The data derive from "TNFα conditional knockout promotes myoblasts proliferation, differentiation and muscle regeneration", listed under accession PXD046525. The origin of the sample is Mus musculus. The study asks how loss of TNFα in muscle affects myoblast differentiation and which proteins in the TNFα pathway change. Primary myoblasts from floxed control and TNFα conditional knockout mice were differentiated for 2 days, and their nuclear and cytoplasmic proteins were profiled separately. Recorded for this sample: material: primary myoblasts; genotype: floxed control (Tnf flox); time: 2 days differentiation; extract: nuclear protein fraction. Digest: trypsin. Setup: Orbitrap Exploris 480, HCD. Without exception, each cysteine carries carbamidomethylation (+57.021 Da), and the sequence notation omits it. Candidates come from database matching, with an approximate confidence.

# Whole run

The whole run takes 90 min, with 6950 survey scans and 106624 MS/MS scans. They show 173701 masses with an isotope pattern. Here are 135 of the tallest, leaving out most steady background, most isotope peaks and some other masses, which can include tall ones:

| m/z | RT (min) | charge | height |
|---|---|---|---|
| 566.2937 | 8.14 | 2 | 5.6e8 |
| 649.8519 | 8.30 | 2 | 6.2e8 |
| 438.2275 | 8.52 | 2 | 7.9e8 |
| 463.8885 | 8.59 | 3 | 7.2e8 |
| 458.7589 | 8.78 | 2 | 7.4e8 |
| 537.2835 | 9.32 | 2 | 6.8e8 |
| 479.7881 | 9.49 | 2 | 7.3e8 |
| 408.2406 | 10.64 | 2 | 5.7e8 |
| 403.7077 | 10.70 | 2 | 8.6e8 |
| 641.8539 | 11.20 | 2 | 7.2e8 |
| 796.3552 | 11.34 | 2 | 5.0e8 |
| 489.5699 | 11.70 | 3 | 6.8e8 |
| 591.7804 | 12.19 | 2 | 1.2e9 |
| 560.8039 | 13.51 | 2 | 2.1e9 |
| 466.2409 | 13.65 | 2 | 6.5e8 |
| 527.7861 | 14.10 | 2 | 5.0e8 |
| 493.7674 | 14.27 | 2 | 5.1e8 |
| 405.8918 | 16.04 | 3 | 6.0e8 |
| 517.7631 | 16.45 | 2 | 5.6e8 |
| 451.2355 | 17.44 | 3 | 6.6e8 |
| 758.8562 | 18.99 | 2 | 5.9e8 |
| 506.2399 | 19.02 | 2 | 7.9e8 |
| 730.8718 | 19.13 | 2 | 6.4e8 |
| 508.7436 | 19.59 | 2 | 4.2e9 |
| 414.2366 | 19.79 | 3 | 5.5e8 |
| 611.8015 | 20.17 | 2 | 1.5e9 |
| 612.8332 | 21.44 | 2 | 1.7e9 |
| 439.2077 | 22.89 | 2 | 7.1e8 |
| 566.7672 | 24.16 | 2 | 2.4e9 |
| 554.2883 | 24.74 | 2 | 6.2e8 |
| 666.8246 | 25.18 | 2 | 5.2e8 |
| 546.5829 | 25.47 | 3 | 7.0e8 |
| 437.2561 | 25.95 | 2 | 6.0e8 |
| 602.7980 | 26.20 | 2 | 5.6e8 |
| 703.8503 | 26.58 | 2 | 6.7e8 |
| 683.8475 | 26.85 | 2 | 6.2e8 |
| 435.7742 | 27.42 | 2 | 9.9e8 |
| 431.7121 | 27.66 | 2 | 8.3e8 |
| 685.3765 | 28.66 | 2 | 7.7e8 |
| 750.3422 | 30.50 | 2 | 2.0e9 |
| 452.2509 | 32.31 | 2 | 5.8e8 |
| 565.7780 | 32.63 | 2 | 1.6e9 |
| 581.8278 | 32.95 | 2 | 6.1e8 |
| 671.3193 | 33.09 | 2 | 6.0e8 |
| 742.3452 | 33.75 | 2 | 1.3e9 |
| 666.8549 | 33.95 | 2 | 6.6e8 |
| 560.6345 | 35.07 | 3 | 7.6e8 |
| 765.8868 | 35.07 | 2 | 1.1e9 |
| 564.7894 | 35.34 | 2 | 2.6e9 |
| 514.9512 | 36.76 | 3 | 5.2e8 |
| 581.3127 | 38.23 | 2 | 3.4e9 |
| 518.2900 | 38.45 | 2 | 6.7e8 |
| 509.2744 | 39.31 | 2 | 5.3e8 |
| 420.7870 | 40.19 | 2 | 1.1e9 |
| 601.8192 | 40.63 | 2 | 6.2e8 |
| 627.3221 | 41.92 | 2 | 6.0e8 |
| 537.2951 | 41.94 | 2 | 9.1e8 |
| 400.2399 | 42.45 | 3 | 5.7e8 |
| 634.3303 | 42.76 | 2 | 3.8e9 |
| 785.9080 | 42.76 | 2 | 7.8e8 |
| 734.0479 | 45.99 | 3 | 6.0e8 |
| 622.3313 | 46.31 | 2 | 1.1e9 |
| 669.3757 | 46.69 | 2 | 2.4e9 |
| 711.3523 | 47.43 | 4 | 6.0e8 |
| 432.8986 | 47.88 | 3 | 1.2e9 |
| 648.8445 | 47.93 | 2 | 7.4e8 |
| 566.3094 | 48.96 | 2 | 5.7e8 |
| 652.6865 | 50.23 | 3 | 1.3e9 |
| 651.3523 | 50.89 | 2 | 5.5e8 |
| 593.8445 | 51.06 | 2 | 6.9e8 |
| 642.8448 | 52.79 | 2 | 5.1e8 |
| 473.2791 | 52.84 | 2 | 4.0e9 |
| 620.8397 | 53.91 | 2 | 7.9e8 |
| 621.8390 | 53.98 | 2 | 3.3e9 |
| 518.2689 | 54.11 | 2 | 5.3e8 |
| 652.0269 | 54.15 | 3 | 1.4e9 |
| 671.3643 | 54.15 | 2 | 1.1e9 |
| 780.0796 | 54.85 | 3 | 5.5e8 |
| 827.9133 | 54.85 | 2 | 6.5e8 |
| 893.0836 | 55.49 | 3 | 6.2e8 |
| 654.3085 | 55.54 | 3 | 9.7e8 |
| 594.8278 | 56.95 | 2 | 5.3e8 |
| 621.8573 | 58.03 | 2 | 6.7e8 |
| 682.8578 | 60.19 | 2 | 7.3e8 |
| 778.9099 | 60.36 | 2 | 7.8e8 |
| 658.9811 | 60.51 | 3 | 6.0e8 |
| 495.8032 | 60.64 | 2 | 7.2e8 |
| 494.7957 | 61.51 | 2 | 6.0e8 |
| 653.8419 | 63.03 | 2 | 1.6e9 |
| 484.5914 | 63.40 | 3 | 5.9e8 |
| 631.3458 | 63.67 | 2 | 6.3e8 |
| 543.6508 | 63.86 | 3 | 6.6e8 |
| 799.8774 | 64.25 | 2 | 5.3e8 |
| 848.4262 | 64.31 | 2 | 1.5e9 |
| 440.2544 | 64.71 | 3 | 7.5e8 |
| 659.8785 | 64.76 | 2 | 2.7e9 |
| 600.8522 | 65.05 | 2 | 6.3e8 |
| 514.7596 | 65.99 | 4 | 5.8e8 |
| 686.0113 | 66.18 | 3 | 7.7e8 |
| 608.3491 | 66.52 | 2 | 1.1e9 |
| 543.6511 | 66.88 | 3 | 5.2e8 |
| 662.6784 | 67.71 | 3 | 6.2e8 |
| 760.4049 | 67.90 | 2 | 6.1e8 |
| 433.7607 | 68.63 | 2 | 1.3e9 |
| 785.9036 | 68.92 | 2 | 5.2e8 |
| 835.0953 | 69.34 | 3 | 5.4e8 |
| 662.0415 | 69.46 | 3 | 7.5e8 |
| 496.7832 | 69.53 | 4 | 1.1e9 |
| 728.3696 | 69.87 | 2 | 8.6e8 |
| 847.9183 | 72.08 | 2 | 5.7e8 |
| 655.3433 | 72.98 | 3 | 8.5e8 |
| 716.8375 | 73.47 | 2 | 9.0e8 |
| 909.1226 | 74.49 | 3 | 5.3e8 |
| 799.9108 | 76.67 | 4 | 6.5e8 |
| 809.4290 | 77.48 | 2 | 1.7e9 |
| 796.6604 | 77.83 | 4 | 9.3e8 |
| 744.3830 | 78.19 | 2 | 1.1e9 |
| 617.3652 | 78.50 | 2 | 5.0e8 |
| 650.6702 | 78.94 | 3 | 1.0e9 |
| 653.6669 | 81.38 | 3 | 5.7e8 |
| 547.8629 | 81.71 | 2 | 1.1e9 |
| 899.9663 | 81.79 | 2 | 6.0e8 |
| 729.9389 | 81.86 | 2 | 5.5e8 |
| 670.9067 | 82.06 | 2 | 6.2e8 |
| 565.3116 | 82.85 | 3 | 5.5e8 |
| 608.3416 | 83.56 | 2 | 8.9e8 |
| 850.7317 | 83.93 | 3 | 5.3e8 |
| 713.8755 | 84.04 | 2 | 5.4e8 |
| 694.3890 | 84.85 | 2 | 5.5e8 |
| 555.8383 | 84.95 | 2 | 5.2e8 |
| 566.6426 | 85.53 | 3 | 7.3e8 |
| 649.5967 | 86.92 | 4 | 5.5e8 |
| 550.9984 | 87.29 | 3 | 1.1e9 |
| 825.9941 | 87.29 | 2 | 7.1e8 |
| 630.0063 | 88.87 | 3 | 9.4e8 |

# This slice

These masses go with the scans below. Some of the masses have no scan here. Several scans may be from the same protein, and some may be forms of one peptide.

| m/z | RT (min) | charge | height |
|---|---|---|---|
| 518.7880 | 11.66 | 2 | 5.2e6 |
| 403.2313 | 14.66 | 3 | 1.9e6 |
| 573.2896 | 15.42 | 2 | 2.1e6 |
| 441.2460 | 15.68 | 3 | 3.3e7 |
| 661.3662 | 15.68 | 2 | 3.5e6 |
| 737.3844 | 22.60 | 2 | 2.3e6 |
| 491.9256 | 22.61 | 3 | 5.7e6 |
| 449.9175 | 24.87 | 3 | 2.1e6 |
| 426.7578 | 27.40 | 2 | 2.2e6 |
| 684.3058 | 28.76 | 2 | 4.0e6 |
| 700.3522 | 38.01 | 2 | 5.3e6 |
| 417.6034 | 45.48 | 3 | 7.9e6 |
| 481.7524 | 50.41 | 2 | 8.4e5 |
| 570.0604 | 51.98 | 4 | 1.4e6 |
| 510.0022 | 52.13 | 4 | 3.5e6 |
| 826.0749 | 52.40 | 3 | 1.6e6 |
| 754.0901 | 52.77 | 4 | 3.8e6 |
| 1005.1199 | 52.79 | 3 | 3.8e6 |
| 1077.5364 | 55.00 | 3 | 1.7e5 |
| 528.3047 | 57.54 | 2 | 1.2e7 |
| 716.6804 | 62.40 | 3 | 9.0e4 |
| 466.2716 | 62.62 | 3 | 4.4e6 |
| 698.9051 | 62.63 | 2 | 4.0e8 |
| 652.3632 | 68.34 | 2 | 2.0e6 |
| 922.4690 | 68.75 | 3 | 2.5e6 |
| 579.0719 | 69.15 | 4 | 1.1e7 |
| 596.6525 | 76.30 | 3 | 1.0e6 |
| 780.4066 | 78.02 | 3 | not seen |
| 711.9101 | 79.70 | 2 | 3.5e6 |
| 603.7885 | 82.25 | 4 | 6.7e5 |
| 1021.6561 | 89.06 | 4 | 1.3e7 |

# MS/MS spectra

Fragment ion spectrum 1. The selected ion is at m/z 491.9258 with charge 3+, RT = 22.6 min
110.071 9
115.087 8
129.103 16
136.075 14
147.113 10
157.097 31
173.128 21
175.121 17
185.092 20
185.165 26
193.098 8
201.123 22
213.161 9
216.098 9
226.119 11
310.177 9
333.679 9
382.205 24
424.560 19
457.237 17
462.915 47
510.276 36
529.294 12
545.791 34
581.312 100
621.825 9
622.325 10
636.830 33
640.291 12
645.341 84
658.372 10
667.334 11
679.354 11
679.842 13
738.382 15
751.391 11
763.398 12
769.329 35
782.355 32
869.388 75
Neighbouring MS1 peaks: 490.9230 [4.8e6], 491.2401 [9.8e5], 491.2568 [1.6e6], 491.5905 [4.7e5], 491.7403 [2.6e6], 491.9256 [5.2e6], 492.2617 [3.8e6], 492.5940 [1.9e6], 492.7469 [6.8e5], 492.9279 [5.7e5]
First choice: SPQAAPSRPFPYR
Confidence in the match: 99%
Runners-up: none found
Source protein: Synaptopodin (Synpo, E9Q3E2)
Peak assignments: 175.121 y1; 679.354 y5; 510.276 y8^2+; 545.791 y9^2+; 581.312 y10^2+; 645.341 y11^2+; 462.915 y12^3+; 185.092 b2; 636.830 y11-17^2+; 157.097 a2; 226.119 internal PQ; 136.075 imm(Y)

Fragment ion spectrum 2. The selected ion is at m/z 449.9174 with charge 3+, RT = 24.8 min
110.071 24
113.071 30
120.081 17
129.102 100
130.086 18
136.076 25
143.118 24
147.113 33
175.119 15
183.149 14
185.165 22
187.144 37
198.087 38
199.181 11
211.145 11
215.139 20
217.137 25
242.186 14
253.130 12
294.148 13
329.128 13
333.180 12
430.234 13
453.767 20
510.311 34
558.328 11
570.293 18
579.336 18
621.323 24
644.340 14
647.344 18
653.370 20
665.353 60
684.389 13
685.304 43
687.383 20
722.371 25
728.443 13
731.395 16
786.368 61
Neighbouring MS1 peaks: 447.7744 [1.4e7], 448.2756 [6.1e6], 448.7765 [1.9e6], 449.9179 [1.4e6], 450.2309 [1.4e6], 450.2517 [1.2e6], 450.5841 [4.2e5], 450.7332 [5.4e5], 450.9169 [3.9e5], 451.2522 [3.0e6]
First choice: (+26.02)-NGMILKPHFHK
Confidence in the match: 85%
Runners-up: none found
Source protein: Large ribosomal subunit protein eL13 (Rpl13, P47963)
Peak assignments: 147.113 y1; 665.353 y5; 333.180 y5^2+; 453.767 y7^2+; 510.311 y8^2+; 198.087 b2; 329.128 b3; 129.102 y1-18; 130.086 y1-17; 113.071 a1; 110.071 imm(H); 120.081 imm(F)

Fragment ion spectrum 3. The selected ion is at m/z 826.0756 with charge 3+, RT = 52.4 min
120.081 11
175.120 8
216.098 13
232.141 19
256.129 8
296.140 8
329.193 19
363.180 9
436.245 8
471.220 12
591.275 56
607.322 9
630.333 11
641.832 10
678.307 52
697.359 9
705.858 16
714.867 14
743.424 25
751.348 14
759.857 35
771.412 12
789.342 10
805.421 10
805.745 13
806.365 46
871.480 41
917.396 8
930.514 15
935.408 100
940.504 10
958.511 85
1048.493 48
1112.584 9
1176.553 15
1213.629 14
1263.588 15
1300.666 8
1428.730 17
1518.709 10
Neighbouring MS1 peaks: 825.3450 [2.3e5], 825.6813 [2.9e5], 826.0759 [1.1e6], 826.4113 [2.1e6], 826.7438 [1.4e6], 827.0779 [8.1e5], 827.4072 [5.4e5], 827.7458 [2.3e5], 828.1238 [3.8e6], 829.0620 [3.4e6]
First choice: TARPFGIQSPGTSQIEQSPMMGR
Confidence in the match: 99%
Runners-up: none found
Source protein: Synaptopodin (Synpo, E9Q3E2)
Peak assignments: 175.120 y1; 232.141 y2; 363.180 y3; 591.275 y5; 296.140 y5^2+; 678.307 y6; 806.365 y7; 935.408 y8; 1048.493 y9; 1176.553 y10; 1263.588 y11; 1518.709 y14; 759.857 y14^2+; 329.193 b3; 630.333 b6; 743.424 b7; 871.480 b8; 436.245 b8^2+; 958.511 b9; 1112.584 b11; 1213.629 b12; 607.322 b12^2+; 1300.666 b13; 1428.730 b14; 714.867 b14^2+; 771.412 b15^2+; 789.342 y7-17; 917.396 y8-18; 751.348 y14-17^2+; 940.504 b9-18; 641.832 b13-18^2+; 705.858 b14-18^2+; 930.514 a9; 216.098 internal QS; 256.129 internal PGT; 471.220 internal PGTSQ; 120.081 imm(F)

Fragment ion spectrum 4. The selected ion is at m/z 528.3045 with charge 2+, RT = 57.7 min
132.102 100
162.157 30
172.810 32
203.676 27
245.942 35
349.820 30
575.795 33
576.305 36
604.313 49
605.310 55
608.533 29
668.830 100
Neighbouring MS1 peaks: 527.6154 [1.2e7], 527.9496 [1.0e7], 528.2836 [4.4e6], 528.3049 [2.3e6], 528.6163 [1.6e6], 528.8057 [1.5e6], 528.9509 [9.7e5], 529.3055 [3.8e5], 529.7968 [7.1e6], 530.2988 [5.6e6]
First choice: (-17.03)-QLLLLSEEK
Confidence in the match: 60%
Runners-up: none found
Source protein: Protein Hook homolog 2 (Hook2, Q7TMK6), if the peptide is right
Peak assignments: 605.310 y5

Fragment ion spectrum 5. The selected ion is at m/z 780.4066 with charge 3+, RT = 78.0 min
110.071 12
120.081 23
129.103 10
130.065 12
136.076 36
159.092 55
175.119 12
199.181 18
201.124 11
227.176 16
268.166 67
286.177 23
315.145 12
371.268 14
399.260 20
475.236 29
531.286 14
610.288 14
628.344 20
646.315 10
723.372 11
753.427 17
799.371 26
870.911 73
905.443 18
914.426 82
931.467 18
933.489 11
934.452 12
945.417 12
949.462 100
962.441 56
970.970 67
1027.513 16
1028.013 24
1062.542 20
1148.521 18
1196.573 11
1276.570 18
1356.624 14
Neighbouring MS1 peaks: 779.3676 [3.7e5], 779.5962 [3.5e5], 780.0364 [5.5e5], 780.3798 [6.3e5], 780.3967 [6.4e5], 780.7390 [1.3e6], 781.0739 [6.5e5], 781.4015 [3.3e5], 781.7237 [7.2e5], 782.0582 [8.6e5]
First choice: ATLIISPSSICHQWVDEINR
Confidence in the match: 90%
Runners-up: none found
Source protein: E3 ubiquitin-protein ligase SHPRH (Shprh, Q7TPQ3)
Peak assignments: 175.119 y1; 531.286 y4; 646.315 y5; 931.467 y7; 1196.573 y9; 1356.624 y10; 870.911 y14^2+; 914.426 y15^2+; 970.970 y16^2+; 1027.513 y17^2+; 286.177 b3; 399.260 b4; 315.145 y5-17^2+; 962.441 y16-17^2+; 268.166 b3-18; 371.268 a4; 199.181 internal LI-28; 201.124 internal IS; 227.176 internal LI; 110.071 imm(H); 159.092 imm(W); 1028.013 y17^2+ M+1

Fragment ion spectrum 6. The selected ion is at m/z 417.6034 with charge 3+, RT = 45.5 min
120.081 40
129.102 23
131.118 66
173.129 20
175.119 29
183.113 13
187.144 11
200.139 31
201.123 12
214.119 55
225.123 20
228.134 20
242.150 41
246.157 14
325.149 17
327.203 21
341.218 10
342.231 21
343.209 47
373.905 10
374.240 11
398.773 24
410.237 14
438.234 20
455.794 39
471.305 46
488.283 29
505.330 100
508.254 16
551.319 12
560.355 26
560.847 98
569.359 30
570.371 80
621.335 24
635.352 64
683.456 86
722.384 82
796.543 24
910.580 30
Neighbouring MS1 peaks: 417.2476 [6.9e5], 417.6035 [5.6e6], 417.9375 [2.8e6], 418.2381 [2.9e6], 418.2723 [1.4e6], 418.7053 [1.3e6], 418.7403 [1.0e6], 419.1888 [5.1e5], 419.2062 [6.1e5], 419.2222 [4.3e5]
First choice: LQVNILVKPAR
Confidence in the match: 99%
Runners-up: none found
Source protein: Platelet glycoprotein 4 (Cd36, Q08857)
Peak assignments: 175.119 y1; 246.157 y2; 343.209 y3; 471.305 y4; 570.371 y5; 683.456 y6; 342.231 y6^2+; 796.543 y7; 398.773 y7^2+; 910.580 y8; 455.794 y8^2+; 505.330 y9^2+; 569.359 y10^2+; 242.150 b2; 341.218 b3; 560.847 y10-17^2+; 225.123 b2-17; 438.234 b4-17; 551.319 b5-17; 200.139 internal QV-28; 214.119 internal VN; 228.134 internal QV; 327.203 internal VNI

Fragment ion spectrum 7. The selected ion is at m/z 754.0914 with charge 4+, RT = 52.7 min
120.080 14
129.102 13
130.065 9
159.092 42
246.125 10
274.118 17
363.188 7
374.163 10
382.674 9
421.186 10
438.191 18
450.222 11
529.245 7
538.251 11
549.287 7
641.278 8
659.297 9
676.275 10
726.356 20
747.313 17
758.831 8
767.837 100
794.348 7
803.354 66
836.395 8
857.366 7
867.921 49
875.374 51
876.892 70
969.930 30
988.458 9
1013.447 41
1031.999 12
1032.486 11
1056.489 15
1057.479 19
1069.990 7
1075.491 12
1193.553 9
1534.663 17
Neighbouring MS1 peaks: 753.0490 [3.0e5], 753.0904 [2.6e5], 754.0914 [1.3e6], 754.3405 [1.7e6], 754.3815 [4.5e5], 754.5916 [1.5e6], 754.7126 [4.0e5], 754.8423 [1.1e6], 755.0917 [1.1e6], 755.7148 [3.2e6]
First choice: TDKDSEAQISWFAPEDHGYGTEVSSEK
Confidence in the match: 99%
Runners-up: none found
Source protein: ATP-dependent DNA/RNA helicase DHX36 (Dhx36, Q8VHK9)
Peak assignments: 363.188 y3; 450.222 y4; 549.287 y5; 836.395 y8; 1056.489 y10; 1193.553 y11; 1534.663 y14; 767.837 y14^2+; 803.354 y15^2+; 876.892 y16^2+; 969.930 y17^2+; 1013.447 y18^2+; 1069.990 y19^2+; 274.118 b5^2+; 676.275 b6; 747.313 b7; 374.163 b7^2+; 875.374 b8; 438.191 b8^2+; 988.458 b9; 1075.491 b10; 538.251 b10^2+; 129.102 y1-18; 758.831 y14-18^2+; 794.348 y15-18^2+; 857.366 b8-18; 1057.479 b10-18; 529.245 b10-18^2+; 421.186 internal SWF; 120.080 imm(F); 159.092 imm(W)

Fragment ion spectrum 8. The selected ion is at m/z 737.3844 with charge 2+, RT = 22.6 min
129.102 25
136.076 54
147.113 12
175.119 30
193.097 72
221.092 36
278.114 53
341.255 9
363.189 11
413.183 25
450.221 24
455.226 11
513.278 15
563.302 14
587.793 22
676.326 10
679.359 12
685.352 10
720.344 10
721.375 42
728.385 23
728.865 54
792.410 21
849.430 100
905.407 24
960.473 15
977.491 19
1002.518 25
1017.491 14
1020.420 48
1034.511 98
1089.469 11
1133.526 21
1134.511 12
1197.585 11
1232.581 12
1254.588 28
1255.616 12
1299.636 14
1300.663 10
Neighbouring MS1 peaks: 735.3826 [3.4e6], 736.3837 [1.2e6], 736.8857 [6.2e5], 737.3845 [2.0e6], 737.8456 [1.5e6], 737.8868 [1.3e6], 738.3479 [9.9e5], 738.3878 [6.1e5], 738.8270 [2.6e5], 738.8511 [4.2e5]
First choice: SPQAAPSRPFPYR
Confidence in the match: 90%
Runners-up: none found
Source protein: Synaptopodin (Synpo, E9Q3E2)
Peak assignments: 175.119 y1; 679.359 y5; 455.226 b5; 1299.636 b12; 1002.518 y8-17; 685.352 y12-17^2+; 728.385 parent-18^2+; 728.865 parent-17^2+; 136.076 imm(Y)
Another precursor seems to contribute: GYGYGQGAGTLSTDK (2+, m/z 737.84): 147.113 y1; 221.092 b2; 278.114 b3; 363.189 y3; 450.221 y4; 563.302 y5; 721.375 y7; 792.410 y8; 849.430 y9; 977.491 y10; 1034.511 y11; 1254.588 y13

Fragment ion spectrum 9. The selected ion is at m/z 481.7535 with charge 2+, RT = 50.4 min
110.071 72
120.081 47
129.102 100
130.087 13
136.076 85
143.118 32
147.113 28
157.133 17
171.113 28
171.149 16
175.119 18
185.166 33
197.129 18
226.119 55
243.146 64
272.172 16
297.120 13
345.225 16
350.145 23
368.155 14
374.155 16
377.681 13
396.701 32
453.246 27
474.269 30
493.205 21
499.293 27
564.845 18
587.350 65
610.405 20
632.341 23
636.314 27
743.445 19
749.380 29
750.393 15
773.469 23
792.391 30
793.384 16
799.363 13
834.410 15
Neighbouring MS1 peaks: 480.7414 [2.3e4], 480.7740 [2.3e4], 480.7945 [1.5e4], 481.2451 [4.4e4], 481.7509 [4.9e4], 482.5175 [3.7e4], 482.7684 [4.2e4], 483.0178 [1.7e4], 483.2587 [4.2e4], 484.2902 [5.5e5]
First choice: none found

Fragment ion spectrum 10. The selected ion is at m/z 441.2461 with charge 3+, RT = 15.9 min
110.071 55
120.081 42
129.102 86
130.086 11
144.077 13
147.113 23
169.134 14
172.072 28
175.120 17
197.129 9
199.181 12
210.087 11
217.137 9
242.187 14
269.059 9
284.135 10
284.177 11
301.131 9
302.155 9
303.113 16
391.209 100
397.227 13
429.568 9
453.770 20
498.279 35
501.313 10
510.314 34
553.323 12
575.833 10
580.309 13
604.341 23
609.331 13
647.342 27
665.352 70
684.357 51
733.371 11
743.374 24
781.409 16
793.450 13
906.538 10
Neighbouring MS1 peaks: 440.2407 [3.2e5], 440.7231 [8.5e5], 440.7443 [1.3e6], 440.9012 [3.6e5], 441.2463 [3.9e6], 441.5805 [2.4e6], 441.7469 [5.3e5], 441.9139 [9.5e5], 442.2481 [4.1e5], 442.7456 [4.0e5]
Compared with scan 2, the neutral mass is about 26.01 Da lighter. The peaks in common include scan 2's y1, y5, y7^2+ and y8^2+. Moved by the same mass: that scan's b2 to 172.072, b3 to 303.113.
First choice: NGMILKPHFHK
Confidence in the match: 99%
Runners-up: none found
Source protein: Large ribosomal subunit protein eL13 (Rpl13, P47963)
Peak assignments: 147.113 y1; 284.177 y2; 665.352 y5; 793.450 y6; 397.227 y6^2+; 906.538 y7; 453.770 y7^2+; 510.314 y8^2+; 575.833 y9^2+; 604.341 y10^2+; 172.072 b2; 303.113 b3; 129.102 y1-18; 130.086 y1-17; 144.077 a2; 242.187 internal LK; 302.155 internal GMI; 110.071 imm(H); 120.081 imm(F)

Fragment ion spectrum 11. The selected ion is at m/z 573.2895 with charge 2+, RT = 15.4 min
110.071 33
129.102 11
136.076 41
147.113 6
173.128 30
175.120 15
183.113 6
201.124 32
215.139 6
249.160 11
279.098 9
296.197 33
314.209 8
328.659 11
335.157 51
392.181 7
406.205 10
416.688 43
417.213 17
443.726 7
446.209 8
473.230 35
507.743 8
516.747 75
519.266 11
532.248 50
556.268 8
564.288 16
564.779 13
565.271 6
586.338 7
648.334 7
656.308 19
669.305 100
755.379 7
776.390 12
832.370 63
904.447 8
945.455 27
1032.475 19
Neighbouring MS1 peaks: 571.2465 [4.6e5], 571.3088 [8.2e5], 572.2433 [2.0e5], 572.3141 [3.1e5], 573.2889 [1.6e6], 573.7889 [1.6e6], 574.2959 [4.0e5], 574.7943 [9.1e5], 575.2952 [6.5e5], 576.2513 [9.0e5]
First choice: ISLYHDNAGR
Confidence in the match: 99%
Runners-up: none found
Source protein: Myotilin (Myot, Q9JIF9)
Peak assignments: 175.120 y1; 532.248 y5; 669.305 y6; 335.157 y6^2+; 832.370 y7; 416.688 y7^2+; 945.455 y8; 473.230 y8^2+; 516.747 y9^2+; 201.124 b2; 314.209 b3; 507.743 y9-18^2+; 183.113 b2-18; 296.197 b3-18; 173.128 a2; 564.288 parent-18^2+; 564.779 parent-17^2+; 110.071 imm(H); 136.076 imm(Y)
Another precursor seems to contribute: EIQQELSSGR (2+, m/z 573.79): 406.205 y4; 648.334 y6; 776.390 y7; 904.447 y8

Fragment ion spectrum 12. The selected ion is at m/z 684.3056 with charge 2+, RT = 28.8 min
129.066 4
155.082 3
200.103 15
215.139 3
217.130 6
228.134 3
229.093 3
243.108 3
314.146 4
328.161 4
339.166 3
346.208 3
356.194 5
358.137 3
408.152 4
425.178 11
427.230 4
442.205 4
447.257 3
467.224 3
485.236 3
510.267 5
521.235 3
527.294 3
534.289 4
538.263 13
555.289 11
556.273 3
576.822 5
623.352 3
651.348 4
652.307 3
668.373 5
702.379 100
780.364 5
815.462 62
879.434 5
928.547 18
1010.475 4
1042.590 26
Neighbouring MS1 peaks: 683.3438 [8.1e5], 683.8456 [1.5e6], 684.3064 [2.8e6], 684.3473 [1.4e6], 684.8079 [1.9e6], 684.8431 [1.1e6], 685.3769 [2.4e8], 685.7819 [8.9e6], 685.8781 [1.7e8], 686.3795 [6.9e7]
First choice: NNEMVQFNTDR
Confidence in the match: 85%
Runners-up: none found
Source protein: Myotilin (Myot, Q9JIF9)
Peak assignments: 652.307 y5; 780.364 y6; 879.434 y7; 1010.475 y8; 229.093 b2; 358.137 b3

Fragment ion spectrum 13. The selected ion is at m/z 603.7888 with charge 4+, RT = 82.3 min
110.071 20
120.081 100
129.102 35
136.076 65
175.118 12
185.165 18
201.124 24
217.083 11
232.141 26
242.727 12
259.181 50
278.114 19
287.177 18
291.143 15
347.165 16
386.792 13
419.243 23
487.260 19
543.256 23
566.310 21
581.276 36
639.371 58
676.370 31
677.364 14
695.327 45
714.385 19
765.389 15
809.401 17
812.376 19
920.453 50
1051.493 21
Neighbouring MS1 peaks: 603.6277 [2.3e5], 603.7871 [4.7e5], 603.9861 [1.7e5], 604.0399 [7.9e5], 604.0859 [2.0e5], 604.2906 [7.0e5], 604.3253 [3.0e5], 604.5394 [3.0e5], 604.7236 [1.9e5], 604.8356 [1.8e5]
First choice: KVFSDVMEDLYNYINPHN(+0.98)GR
Confidence in the match: 90%
Runners-up: none found
Source protein: Ribonucleoside-diphosphate reductase large subunit (Rrm1, P07742)
Peak assignments: 175.118 y1; 232.141 y2; 347.165 y3; 581.276 y5; 291.143 y5^2+; 695.327 y6; 543.256 y9^2+; 676.370 b6; 1051.493 b9; 278.114 internal YN; 110.071 imm(H); 120.081 imm(F); 136.076 imm(Y)

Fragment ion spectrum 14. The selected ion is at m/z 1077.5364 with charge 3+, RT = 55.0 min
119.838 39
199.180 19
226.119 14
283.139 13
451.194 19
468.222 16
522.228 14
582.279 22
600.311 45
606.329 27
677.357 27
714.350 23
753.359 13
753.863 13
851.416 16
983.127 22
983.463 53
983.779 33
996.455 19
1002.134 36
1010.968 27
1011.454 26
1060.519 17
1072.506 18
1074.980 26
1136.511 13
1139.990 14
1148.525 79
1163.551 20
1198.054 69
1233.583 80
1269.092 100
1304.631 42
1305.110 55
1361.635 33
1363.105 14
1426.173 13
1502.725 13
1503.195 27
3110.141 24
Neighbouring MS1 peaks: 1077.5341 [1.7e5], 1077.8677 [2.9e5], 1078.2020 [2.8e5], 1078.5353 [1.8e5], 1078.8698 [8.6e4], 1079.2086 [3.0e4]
First choice: LLGPQNAAAVFQAQNSDVQDSPQHNPEQAR
Confidence in the match: 90%
Runners-up: none found
Source protein: Myotilin (Myot, Q9JIF9)
Peak assignments: 600.311 y5; 714.350 y6; 851.416 y7; 1163.551 y10; 582.279 y10^2+; 753.359 y13^2+; 1010.968 y18^2+; 1074.980 y19^2+; 1148.525 y20^2+; 1198.054 y21^2+; 1233.583 y22^2+; 1269.092 y23^2+; 1304.631 y24^2+; 1361.635 y25^2+; 983.127 y27^3+; 1502.725 y28^2+; 1002.134 y28^3+; 1139.990 y20-17^2+; 606.329 b6-17; 677.357 b7-17; 199.180 a2; 226.119 internal PQ; 283.139 internal GPQ; 753.863 y13^2+ M+1; 983.463 y27^3+ M+1

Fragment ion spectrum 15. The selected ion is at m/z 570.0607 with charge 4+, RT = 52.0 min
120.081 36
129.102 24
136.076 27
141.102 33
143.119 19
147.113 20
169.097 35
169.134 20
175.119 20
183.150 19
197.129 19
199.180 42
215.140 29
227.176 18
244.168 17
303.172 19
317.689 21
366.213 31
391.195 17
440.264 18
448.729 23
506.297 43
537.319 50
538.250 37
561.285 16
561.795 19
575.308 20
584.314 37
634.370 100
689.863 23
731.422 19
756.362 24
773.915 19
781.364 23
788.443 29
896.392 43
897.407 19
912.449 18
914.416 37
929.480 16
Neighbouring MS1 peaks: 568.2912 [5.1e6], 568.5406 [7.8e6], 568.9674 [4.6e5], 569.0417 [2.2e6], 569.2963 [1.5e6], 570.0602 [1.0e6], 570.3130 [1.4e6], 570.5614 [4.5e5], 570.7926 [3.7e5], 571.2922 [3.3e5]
First choice: PAPAETLRPFSPPQGPPPPPAR
Confidence in the match: 90%
Runners-up: none found
Source protein: Synaptopodin (Synpo, E9Q3E2)
Peak assignments: 175.119 y1; 440.264 y4; 537.319 y5; 634.370 y6; 317.689 y6^2+; 731.422 y7; 366.213 y7^2+; 788.443 y8; 169.097 b2; 584.314 b11^2+; 773.915 b15^2+; 575.308 b11-18^2+; 141.102 a2; 197.129 internal TL-18; 215.140 internal TL; 120.081 imm(F)

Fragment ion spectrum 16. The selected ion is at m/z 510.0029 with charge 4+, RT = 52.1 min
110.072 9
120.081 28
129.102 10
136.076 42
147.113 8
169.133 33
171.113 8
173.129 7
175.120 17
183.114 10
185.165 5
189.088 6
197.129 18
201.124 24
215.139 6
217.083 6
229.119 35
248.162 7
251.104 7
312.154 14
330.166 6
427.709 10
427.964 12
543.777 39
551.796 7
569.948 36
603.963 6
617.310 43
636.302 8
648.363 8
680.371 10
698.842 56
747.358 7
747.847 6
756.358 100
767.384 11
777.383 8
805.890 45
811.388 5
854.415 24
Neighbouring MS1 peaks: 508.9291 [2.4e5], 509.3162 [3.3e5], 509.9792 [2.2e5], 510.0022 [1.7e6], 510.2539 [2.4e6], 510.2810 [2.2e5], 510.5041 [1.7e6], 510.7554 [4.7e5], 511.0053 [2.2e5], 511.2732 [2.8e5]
First choice: LDTPVDYFYRPETQHR
Confidence in the match: 99%
Runners-up: none found
Source protein: General transcription factor 3C polypeptide 5 (Gtf3c5, Q8R2T8)
Peak assignments: 175.120 y1; 767.384 y6; 543.777 y8^2+; 617.310 y9^2+; 698.842 y10^2+; 756.358 y11^2+; 805.890 y12^2+; 854.415 y13^2+; 569.948 y13^3+; 427.709 y13^4+; 229.119 b2; 330.166 b3; 747.358 y11-18^2+; 747.847 y11-17^2+; 312.154 b3-18; 201.124 a2; 169.133 internal PV-28; 189.088 internal DT-28; 197.129 internal PV; 217.083 internal DT; 110.072 imm(H); 120.081 imm(F); 136.076 imm(Y); 427.964 y13^4+ M+1

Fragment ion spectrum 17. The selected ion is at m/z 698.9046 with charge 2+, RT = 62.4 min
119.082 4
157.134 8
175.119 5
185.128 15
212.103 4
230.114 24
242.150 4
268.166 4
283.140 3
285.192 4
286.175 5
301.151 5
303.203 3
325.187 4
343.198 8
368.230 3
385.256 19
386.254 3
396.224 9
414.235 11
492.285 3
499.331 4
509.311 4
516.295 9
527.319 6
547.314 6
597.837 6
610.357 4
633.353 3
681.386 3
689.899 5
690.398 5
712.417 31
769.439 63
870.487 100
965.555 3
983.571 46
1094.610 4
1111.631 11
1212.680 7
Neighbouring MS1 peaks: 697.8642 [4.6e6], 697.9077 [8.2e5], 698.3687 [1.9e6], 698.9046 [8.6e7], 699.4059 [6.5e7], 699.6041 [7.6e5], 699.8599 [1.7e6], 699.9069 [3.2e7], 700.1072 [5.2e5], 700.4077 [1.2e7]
First choice: LATQLTGPVMPIR
Confidence in the match: 99%
Runners-up: none found
Source protein: Large ribosomal subunit protein eL13 (Rpl13, P47963)
Peak assignments: 175.119 y1; 385.256 y3; 516.295 y4; 712.417 y6; 769.439 y7; 870.487 y8; 983.571 y9; 492.285 y9^2+; 1111.631 y10; 1212.680 y11; 185.128 b2; 286.175 b3; 414.235 b4; 527.319 b5; 368.230 y3-17; 965.555 y9-18; 1094.610 y10-17; 547.314 y10-18^2+; 597.837 y11-18^2+; 633.353 y12-18^2+; 268.166 b3-18; 396.224 b4-18; 509.311 b5-18; 610.357 b6-18; 157.134 a2; 689.899 parent-18^2+; 212.103 internal TQ-18; 230.114 internal TQ; 242.150 internal QL; 283.140 internal ATQ-18; 301.151 internal ATQ; 325.187 internal TQL-18; 343.198 internal TQL; 690.398 parent-18^2+ M+1

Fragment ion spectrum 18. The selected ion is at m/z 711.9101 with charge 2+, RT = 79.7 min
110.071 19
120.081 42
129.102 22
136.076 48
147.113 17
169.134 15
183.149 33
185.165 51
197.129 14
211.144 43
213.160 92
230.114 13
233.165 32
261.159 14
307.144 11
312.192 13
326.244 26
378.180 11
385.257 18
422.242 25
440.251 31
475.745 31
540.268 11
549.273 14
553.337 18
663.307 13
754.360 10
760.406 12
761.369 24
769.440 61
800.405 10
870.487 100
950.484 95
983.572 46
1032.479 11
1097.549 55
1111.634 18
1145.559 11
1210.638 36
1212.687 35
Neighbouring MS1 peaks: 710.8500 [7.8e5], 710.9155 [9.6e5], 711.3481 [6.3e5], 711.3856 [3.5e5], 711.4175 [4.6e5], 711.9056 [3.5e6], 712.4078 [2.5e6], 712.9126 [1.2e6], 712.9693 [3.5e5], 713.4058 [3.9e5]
Against scan 17, the neutral mass is about 26.01 Da heavier. Shared peaks include scan 17's y3, y7, y8, y9, y10 and y11. Shifted by that mass: that scan's b2 to 211.144, b3 to 312.192, b4 to 440.251, b5 to 553.337.
First choice: (+26.02)-LATQLTGPVMPIR
Confidence in the match: 80%
Runners-up: none found
Source protein: Large ribosomal subunit protein eL13 (Rpl13, P47963), if the peptide is right
Peak assignments: 385.257 y3; 769.440 y7; 870.487 y8; 983.572 y9; 1111.634 y10; 1212.687 y11; 211.144 b2; 312.192 b3; 440.251 b4; 553.337 b5; 422.242 b4-18; 183.149 a2

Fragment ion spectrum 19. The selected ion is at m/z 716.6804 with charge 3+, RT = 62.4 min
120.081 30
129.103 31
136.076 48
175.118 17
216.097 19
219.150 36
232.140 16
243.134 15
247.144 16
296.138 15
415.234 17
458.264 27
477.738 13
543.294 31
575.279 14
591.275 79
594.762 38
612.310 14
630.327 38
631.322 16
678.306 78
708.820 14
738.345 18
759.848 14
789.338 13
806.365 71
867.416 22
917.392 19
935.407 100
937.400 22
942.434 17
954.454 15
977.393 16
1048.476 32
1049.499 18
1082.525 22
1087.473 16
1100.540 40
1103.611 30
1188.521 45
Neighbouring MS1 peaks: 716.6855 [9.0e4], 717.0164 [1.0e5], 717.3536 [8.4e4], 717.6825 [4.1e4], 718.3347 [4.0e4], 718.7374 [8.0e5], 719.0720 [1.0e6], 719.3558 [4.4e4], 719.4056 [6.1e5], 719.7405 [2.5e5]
Relative to scan 3, the neutral mass is about 328.19 Da lighter. The peaks in common include that scan's y2, y5, y5^2+, y6, y7, y8, y9 and y14^2+. Shifted by that mass: scan 3's b7 to 415.234 (b4 here), b8 to 543.294 (b5 here), b9 to 630.327 (b6 here), b14 to 1100.540 (b11 here).
First choice: PFGIQSPGTSQIEQSPMMGR
Confidence in the match: 99%
Runners-up: none found
Source protein: Synaptopodin (Synpo, E9Q3E2)
Peak assignments: 175.118 y1; 232.140 y2; 591.275 y5; 296.138 y5^2+; 678.306 y6; 806.365 y7; 935.407 y8; 1048.476 y9; 759.848 y14^2+; 415.234 b4; 543.294 b5; 630.327 b6; 1100.540 b11; 789.338 y7-17; 917.392 y8-18; 612.310 b6-18; 954.454 b10-18; 1082.525 b11-18; 216.097 internal QS; 243.134 internal IE; 120.081 imm(F)

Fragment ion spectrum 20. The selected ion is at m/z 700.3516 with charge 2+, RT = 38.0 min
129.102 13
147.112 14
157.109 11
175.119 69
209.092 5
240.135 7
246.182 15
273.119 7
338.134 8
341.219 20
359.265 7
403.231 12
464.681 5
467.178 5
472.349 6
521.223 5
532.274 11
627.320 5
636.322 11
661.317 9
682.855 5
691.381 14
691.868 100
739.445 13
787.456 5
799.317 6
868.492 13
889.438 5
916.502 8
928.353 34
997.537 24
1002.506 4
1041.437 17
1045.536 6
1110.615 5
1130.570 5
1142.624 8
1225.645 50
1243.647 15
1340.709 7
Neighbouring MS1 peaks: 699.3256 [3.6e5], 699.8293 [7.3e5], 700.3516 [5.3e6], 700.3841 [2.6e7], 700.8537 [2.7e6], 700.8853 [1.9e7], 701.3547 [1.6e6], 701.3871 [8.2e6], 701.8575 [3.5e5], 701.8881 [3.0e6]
First choice: GAPEEHCFLVLK
Confidence in the match: 90%
Runners-up: none found
Source protein: tRNA methyltransferase 13 (Trmt13, A0A0G2JDL0)
Peak assignments: 147.112 y1; 359.265 y3; 472.349 y4; 916.502 y7; 1045.536 y8; 636.322 y10^2+; 928.353 b8; 464.681 b8^2+; 1041.437 b9; 521.223 b9^2+; 129.102 y1-18; 627.320 y10-18^2+
Another precursor seems to contribute: RIQLVEEELDR (2+, m/z 700.38): 175.119 y1; 403.231 y3; 739.445 b6; 1002.506 y8; 1110.615 b9; 1243.647 y10

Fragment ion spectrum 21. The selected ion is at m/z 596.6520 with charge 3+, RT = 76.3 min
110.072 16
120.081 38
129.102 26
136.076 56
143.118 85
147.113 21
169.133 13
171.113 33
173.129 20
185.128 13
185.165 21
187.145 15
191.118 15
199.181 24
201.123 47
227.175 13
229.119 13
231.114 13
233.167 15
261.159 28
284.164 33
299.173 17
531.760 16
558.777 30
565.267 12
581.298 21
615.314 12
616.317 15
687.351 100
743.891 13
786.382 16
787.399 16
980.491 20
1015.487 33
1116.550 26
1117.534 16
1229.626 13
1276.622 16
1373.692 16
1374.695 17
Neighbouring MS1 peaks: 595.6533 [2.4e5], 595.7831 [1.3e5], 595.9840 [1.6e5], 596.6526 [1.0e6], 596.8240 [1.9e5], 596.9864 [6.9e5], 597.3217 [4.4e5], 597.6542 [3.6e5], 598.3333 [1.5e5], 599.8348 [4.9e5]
First choice: GLQFLLTTQMEELHK
Confidence in the match: 99%
Runners-up: none found
Source protein: E3 ubiquitin-protein ligase SHPRH (Shprh, Q7TPQ3)
Peak assignments: 147.113 y1; 786.382 y6; 1015.487 y8; 1116.550 y9; 558.777 y9^2+; 1229.626 y10; 615.314 y10^2+; 171.113 b2; 299.173 b3; 129.102 y1-18; 1373.692 b12-18; 143.118 a2; 110.072 imm(H); 120.081 imm(F); 1374.695 b12-18 M+1

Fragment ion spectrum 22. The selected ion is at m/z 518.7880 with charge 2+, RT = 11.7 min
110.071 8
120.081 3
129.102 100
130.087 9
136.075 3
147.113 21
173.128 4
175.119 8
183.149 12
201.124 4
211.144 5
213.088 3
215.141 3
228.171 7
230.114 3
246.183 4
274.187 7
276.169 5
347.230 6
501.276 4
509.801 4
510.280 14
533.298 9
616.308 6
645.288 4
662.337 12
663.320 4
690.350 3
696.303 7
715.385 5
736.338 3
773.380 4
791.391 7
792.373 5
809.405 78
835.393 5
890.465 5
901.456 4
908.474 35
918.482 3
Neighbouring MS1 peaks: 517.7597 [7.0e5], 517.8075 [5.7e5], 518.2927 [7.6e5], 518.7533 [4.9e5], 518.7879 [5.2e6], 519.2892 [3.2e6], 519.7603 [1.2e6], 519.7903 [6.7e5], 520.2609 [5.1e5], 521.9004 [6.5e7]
First choice: KVFEGETVK
Confidence in the match: 99%
Runners-up: none found
Source protein: Myotilin (Myot, Q9JIF9)
Peak assignments: 147.113 y1; 246.183 y2; 347.230 y3; 533.298 y5; 662.337 y6; 809.405 y7; 908.474 y8; 228.171 b2; 690.350 b6; 791.391 b7; 890.465 b8; 129.102 y1-18; 130.087 y1-17; 792.373 y7-17; 211.144 b2-17; 773.380 b7-18; 510.280 parent-17^2+; 173.128 internal TV-28; 201.124 internal TV; 120.081 imm(F)

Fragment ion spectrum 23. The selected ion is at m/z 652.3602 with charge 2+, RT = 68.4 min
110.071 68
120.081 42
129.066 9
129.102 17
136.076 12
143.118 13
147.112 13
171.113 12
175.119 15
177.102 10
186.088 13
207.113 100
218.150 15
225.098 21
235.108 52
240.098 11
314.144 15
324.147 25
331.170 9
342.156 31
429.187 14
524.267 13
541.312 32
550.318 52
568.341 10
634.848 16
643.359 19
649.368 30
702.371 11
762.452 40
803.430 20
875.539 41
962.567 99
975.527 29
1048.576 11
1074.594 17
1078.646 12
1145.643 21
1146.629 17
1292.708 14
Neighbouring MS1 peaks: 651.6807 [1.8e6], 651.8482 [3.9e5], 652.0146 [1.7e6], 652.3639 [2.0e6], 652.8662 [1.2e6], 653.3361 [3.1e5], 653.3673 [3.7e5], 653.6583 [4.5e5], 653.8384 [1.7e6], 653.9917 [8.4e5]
First choice: GFHSLIFEVVR
Confidence in the match: 99%
Runners-up: none found
Source protein: Myotilin (Myot, Q9JIF9)
Peak assignments: 175.119 y1; 649.368 y5; 762.452 y6; 875.539 y7; 962.567 y8; 550.318 y9^2+; 342.156 b3; 429.187 b4; 541.312 y9-18^2+; 324.147 b3-18; 524.267 b5-18; 177.102 a2; 643.359 parent-18^2+; 225.098 internal HS; 110.071 imm(H); 120.081 imm(F)

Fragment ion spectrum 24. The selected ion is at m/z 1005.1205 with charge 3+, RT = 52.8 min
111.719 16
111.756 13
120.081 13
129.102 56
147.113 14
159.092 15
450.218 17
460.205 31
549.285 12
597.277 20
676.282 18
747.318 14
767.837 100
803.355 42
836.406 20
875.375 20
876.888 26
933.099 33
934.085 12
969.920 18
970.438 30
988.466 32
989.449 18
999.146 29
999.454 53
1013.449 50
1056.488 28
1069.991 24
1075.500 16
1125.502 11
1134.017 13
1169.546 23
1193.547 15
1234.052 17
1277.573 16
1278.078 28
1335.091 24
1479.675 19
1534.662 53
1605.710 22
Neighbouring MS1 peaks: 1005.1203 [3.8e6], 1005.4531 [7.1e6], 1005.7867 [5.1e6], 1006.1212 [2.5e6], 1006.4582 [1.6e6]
Same neutral mass as scan 7, at another charge and at about the same time. Recurring here: that scan's y11, y14, y14^2+, y15^2+, y16^2+, y17^2+, y18^2+ and y19^2+.
First choice: TDKDSEAQISWFAPEDHGYGTEVSSEK
Confidence in the match: 99%
Runners-up: none found
Source protein: ATP-dependent DNA/RNA helicase DHX36 (Dhx36, Q8VHK9)
Peak assignments: 147.113 y1; 450.218 y4; 549.285 y5; 836.406 y8; 999.454 y9; 1056.488 y10; 1193.547 y11; 597.277 y11^2+; 1534.662 y14; 767.837 y14^2+; 1605.710 y15; 803.355 y15^2+; 876.888 y16^2+; 969.920 y17^2+; 1013.449 y18^2+; 1069.991 y19^2+; 1134.017 y20^2+; 1169.546 y21^2+; 1234.052 y22^2+; 1277.573 y23^2+; 1335.091 y24^2+; 933.099 y25^3+; 460.205 b4; 676.282 b6; 747.318 b7; 875.375 b8; 988.466 b9; 1075.500 b10; 1479.675 b13; 129.102 y1-18; 1125.502 y20-17^2+; 970.438 b9-18; 120.081 imm(F); 159.092 imm(W); 1278.078 y23^2+ M+1

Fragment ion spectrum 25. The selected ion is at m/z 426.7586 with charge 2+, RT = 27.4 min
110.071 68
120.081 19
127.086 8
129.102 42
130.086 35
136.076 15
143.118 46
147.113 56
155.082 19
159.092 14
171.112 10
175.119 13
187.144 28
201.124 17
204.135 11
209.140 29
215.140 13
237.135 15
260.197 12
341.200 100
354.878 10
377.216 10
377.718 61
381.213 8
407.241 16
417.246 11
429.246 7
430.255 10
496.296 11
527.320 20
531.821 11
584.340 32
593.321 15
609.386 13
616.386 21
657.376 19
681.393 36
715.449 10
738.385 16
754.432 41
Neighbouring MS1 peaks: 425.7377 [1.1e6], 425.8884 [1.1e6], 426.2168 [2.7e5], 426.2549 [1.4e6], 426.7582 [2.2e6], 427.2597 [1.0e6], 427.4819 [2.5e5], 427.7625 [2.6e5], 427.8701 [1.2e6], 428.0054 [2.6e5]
First choice: HVAVWLK
Confidence in the match: 99%
Runners-up: none found
Source protein: Sphingomyelin synthase-related protein 1 (Samd8, Q9DA37)
Peak assignments: 147.113 y1; 260.197 y2; 616.386 y5; 715.449 y6; 237.135 b2; 407.241 b4; 593.321 b5; 129.102 y1-18; 130.086 y1-17; 429.246 y3-17; 209.140 a2; 110.071 imm(H); 159.092 imm(W)

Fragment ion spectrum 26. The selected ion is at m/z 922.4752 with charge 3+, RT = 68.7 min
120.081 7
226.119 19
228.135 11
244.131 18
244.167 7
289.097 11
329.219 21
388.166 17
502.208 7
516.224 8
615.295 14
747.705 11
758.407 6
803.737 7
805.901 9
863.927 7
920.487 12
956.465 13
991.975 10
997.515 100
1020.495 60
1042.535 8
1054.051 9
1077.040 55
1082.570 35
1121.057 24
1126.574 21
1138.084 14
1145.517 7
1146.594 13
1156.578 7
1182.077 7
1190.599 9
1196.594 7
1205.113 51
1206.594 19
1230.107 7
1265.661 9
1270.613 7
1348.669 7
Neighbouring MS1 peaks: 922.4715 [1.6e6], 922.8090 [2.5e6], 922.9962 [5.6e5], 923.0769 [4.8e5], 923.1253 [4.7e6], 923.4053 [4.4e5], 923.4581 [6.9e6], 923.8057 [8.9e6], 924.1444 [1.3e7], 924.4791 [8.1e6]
First choice: VSGLPAPDVSWYLN(+0.98)GRPVQSDELHK
Confidence in the match: 45%
Runners-up: none found
Source protein: Myotilin (Myot, Q9JIF9), if the peptide is right
Peak assignments: 1265.661 y11; 1121.057 y19^2+; 1156.578 y20^2+; 1205.113 y21^2+; 244.131 b3; 1196.594 y21-17^2+; 226.119 b3-18; 1054.051 b20-18^2+

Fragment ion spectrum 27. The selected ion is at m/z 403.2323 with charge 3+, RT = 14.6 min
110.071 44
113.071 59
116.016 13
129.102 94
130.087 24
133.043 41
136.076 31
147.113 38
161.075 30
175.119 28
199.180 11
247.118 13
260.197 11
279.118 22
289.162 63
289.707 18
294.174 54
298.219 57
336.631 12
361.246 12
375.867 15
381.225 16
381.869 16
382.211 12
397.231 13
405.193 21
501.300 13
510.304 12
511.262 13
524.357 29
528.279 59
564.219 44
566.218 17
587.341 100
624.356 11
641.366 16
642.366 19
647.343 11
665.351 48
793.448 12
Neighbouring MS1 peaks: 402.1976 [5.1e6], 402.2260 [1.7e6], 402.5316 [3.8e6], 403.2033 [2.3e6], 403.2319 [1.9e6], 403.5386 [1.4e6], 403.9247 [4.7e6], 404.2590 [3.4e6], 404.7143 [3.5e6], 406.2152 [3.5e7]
Against scan 10, the neutral mass is about 114.04 Da lighter. Recurring here: that scan's y1, y5, y6, y6^2+ and y8^2+.
First choice: GMILKPHFHK
Confidence in the match: 85%
Runners-up: none found
Source protein: Large ribosomal subunit protein eL13 (Rpl13, P47963)
Peak assignments: 147.113 y1; 665.351 y5; 793.448 y6; 397.231 y6^2+; 510.304 y8^2+; 129.102 y1-18; 130.087 y1-17; 161.075 a2; 110.071 imm(H)

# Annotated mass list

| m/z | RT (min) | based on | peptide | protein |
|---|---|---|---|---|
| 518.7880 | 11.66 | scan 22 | KVFEGETVK | Myot |
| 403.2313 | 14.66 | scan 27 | GMILKPHFHK | Rpl13 |
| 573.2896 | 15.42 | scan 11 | ISLYHDNAGR | Myot |
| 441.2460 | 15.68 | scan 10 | NGMILKPHFHK | Rpl13 |
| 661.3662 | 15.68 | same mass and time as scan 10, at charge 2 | NGMILKPHFHK | Rpl13 |
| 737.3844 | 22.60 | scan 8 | SPQAAPSRPFPYR | Synpo |
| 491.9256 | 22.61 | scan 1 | SPQAAPSRPFPYR | Synpo |
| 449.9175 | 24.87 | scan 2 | (+26.02)-NGMILKPHFHK | Rpl13 |
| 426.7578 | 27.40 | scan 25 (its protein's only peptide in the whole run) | HVAVWLK | Samd8 (rests on one peptide) |
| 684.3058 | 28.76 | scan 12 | NNEMVQFNTDR | Myot |
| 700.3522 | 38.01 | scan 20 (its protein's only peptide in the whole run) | GAPEEHCFLVLK | Trmt13 (rests on one peptide) |
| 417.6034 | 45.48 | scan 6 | LQVNILVKPAR | Cd36 |
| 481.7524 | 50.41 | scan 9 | no label | - |
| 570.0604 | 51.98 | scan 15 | PAPAETLRPFSPPQGPPPPPAR | Synpo |
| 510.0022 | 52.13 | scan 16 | LDTPVDYFYRPETQHR | Gtf3c5 |
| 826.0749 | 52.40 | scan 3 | TARPFGIQSPGTSQIEQSPMMGR | Synpo |
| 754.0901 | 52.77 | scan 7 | TDKDSEAQISWFAPEDHGYGTEVSSEK | Dhx36 |
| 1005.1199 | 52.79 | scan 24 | TDKDSEAQISWFAPEDHGYGTEVSSEK | Dhx36 |
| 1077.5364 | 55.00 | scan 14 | LLGPQNAAAVFQAQNSDVQDSPQHNPEQAR | Myot |
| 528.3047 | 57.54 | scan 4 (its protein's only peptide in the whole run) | (-17.03)-QLLLLSEEK (uncertain) | Hook2, if the peptide is right (rests on one peptide) |
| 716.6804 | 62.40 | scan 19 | PFGIQSPGTSQIEQSPMMGR | Synpo |
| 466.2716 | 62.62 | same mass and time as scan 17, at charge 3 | LATQLTGPVMPIR | Rpl13 |
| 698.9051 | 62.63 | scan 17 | LATQLTGPVMPIR | Rpl13 |
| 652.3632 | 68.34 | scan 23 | GFHSLIFEVVR | Myot |
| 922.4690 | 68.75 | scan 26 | VSGLPAPDVSWYLN(+0.98)GRPVQSDELHK (only a guess) | Myot, if the peptide is right |
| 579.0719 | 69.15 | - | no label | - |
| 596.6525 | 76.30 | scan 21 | GLQFLLTTQMEELHK | Shprh |
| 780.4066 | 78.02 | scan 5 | ATLIISPSSICHQWVDEINR | Shprh |
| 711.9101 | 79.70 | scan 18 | (+26.02)-LATQLTGPVMPIR (uncertain) | Rpl13, if the peptide is right |
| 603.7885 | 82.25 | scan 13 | KVFSDVMEDLYNYINPHN(+0.98)GR | Rrm1 |
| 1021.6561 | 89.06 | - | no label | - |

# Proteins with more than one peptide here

- Scans 1, 3, 8, 15 and 19: 4 peptides of Synaptopodin (Synpo, E9Q3E2). These scans cover residues 471-493, 978-999 and 1037-1049 of its 1100 residues.
- Scans 2, 10, 17 and 27: 3 peptides of Large ribosomal subunit protein eL13 (Rpl13, P47963). These scans cover residues 6-16 and 146-158 of its 211 residues. Scan 18 may belong here too.
- Scans 5 and 21: 2 peptides of E3 ubiquitin-protein ligase SHPRH (Shprh, Q7TPQ3). These scans cover residues 708-727 and 1179-1193 of its 1674 residues.
- Scans 11, 12, 14, 22 and 23: 5 peptides of Myotilin (Myot, Q9JIF9). These scans cover residues 188-217, 302-312, 357-365 and 383-403 of its 496 residues. Scan 26 may belong here too.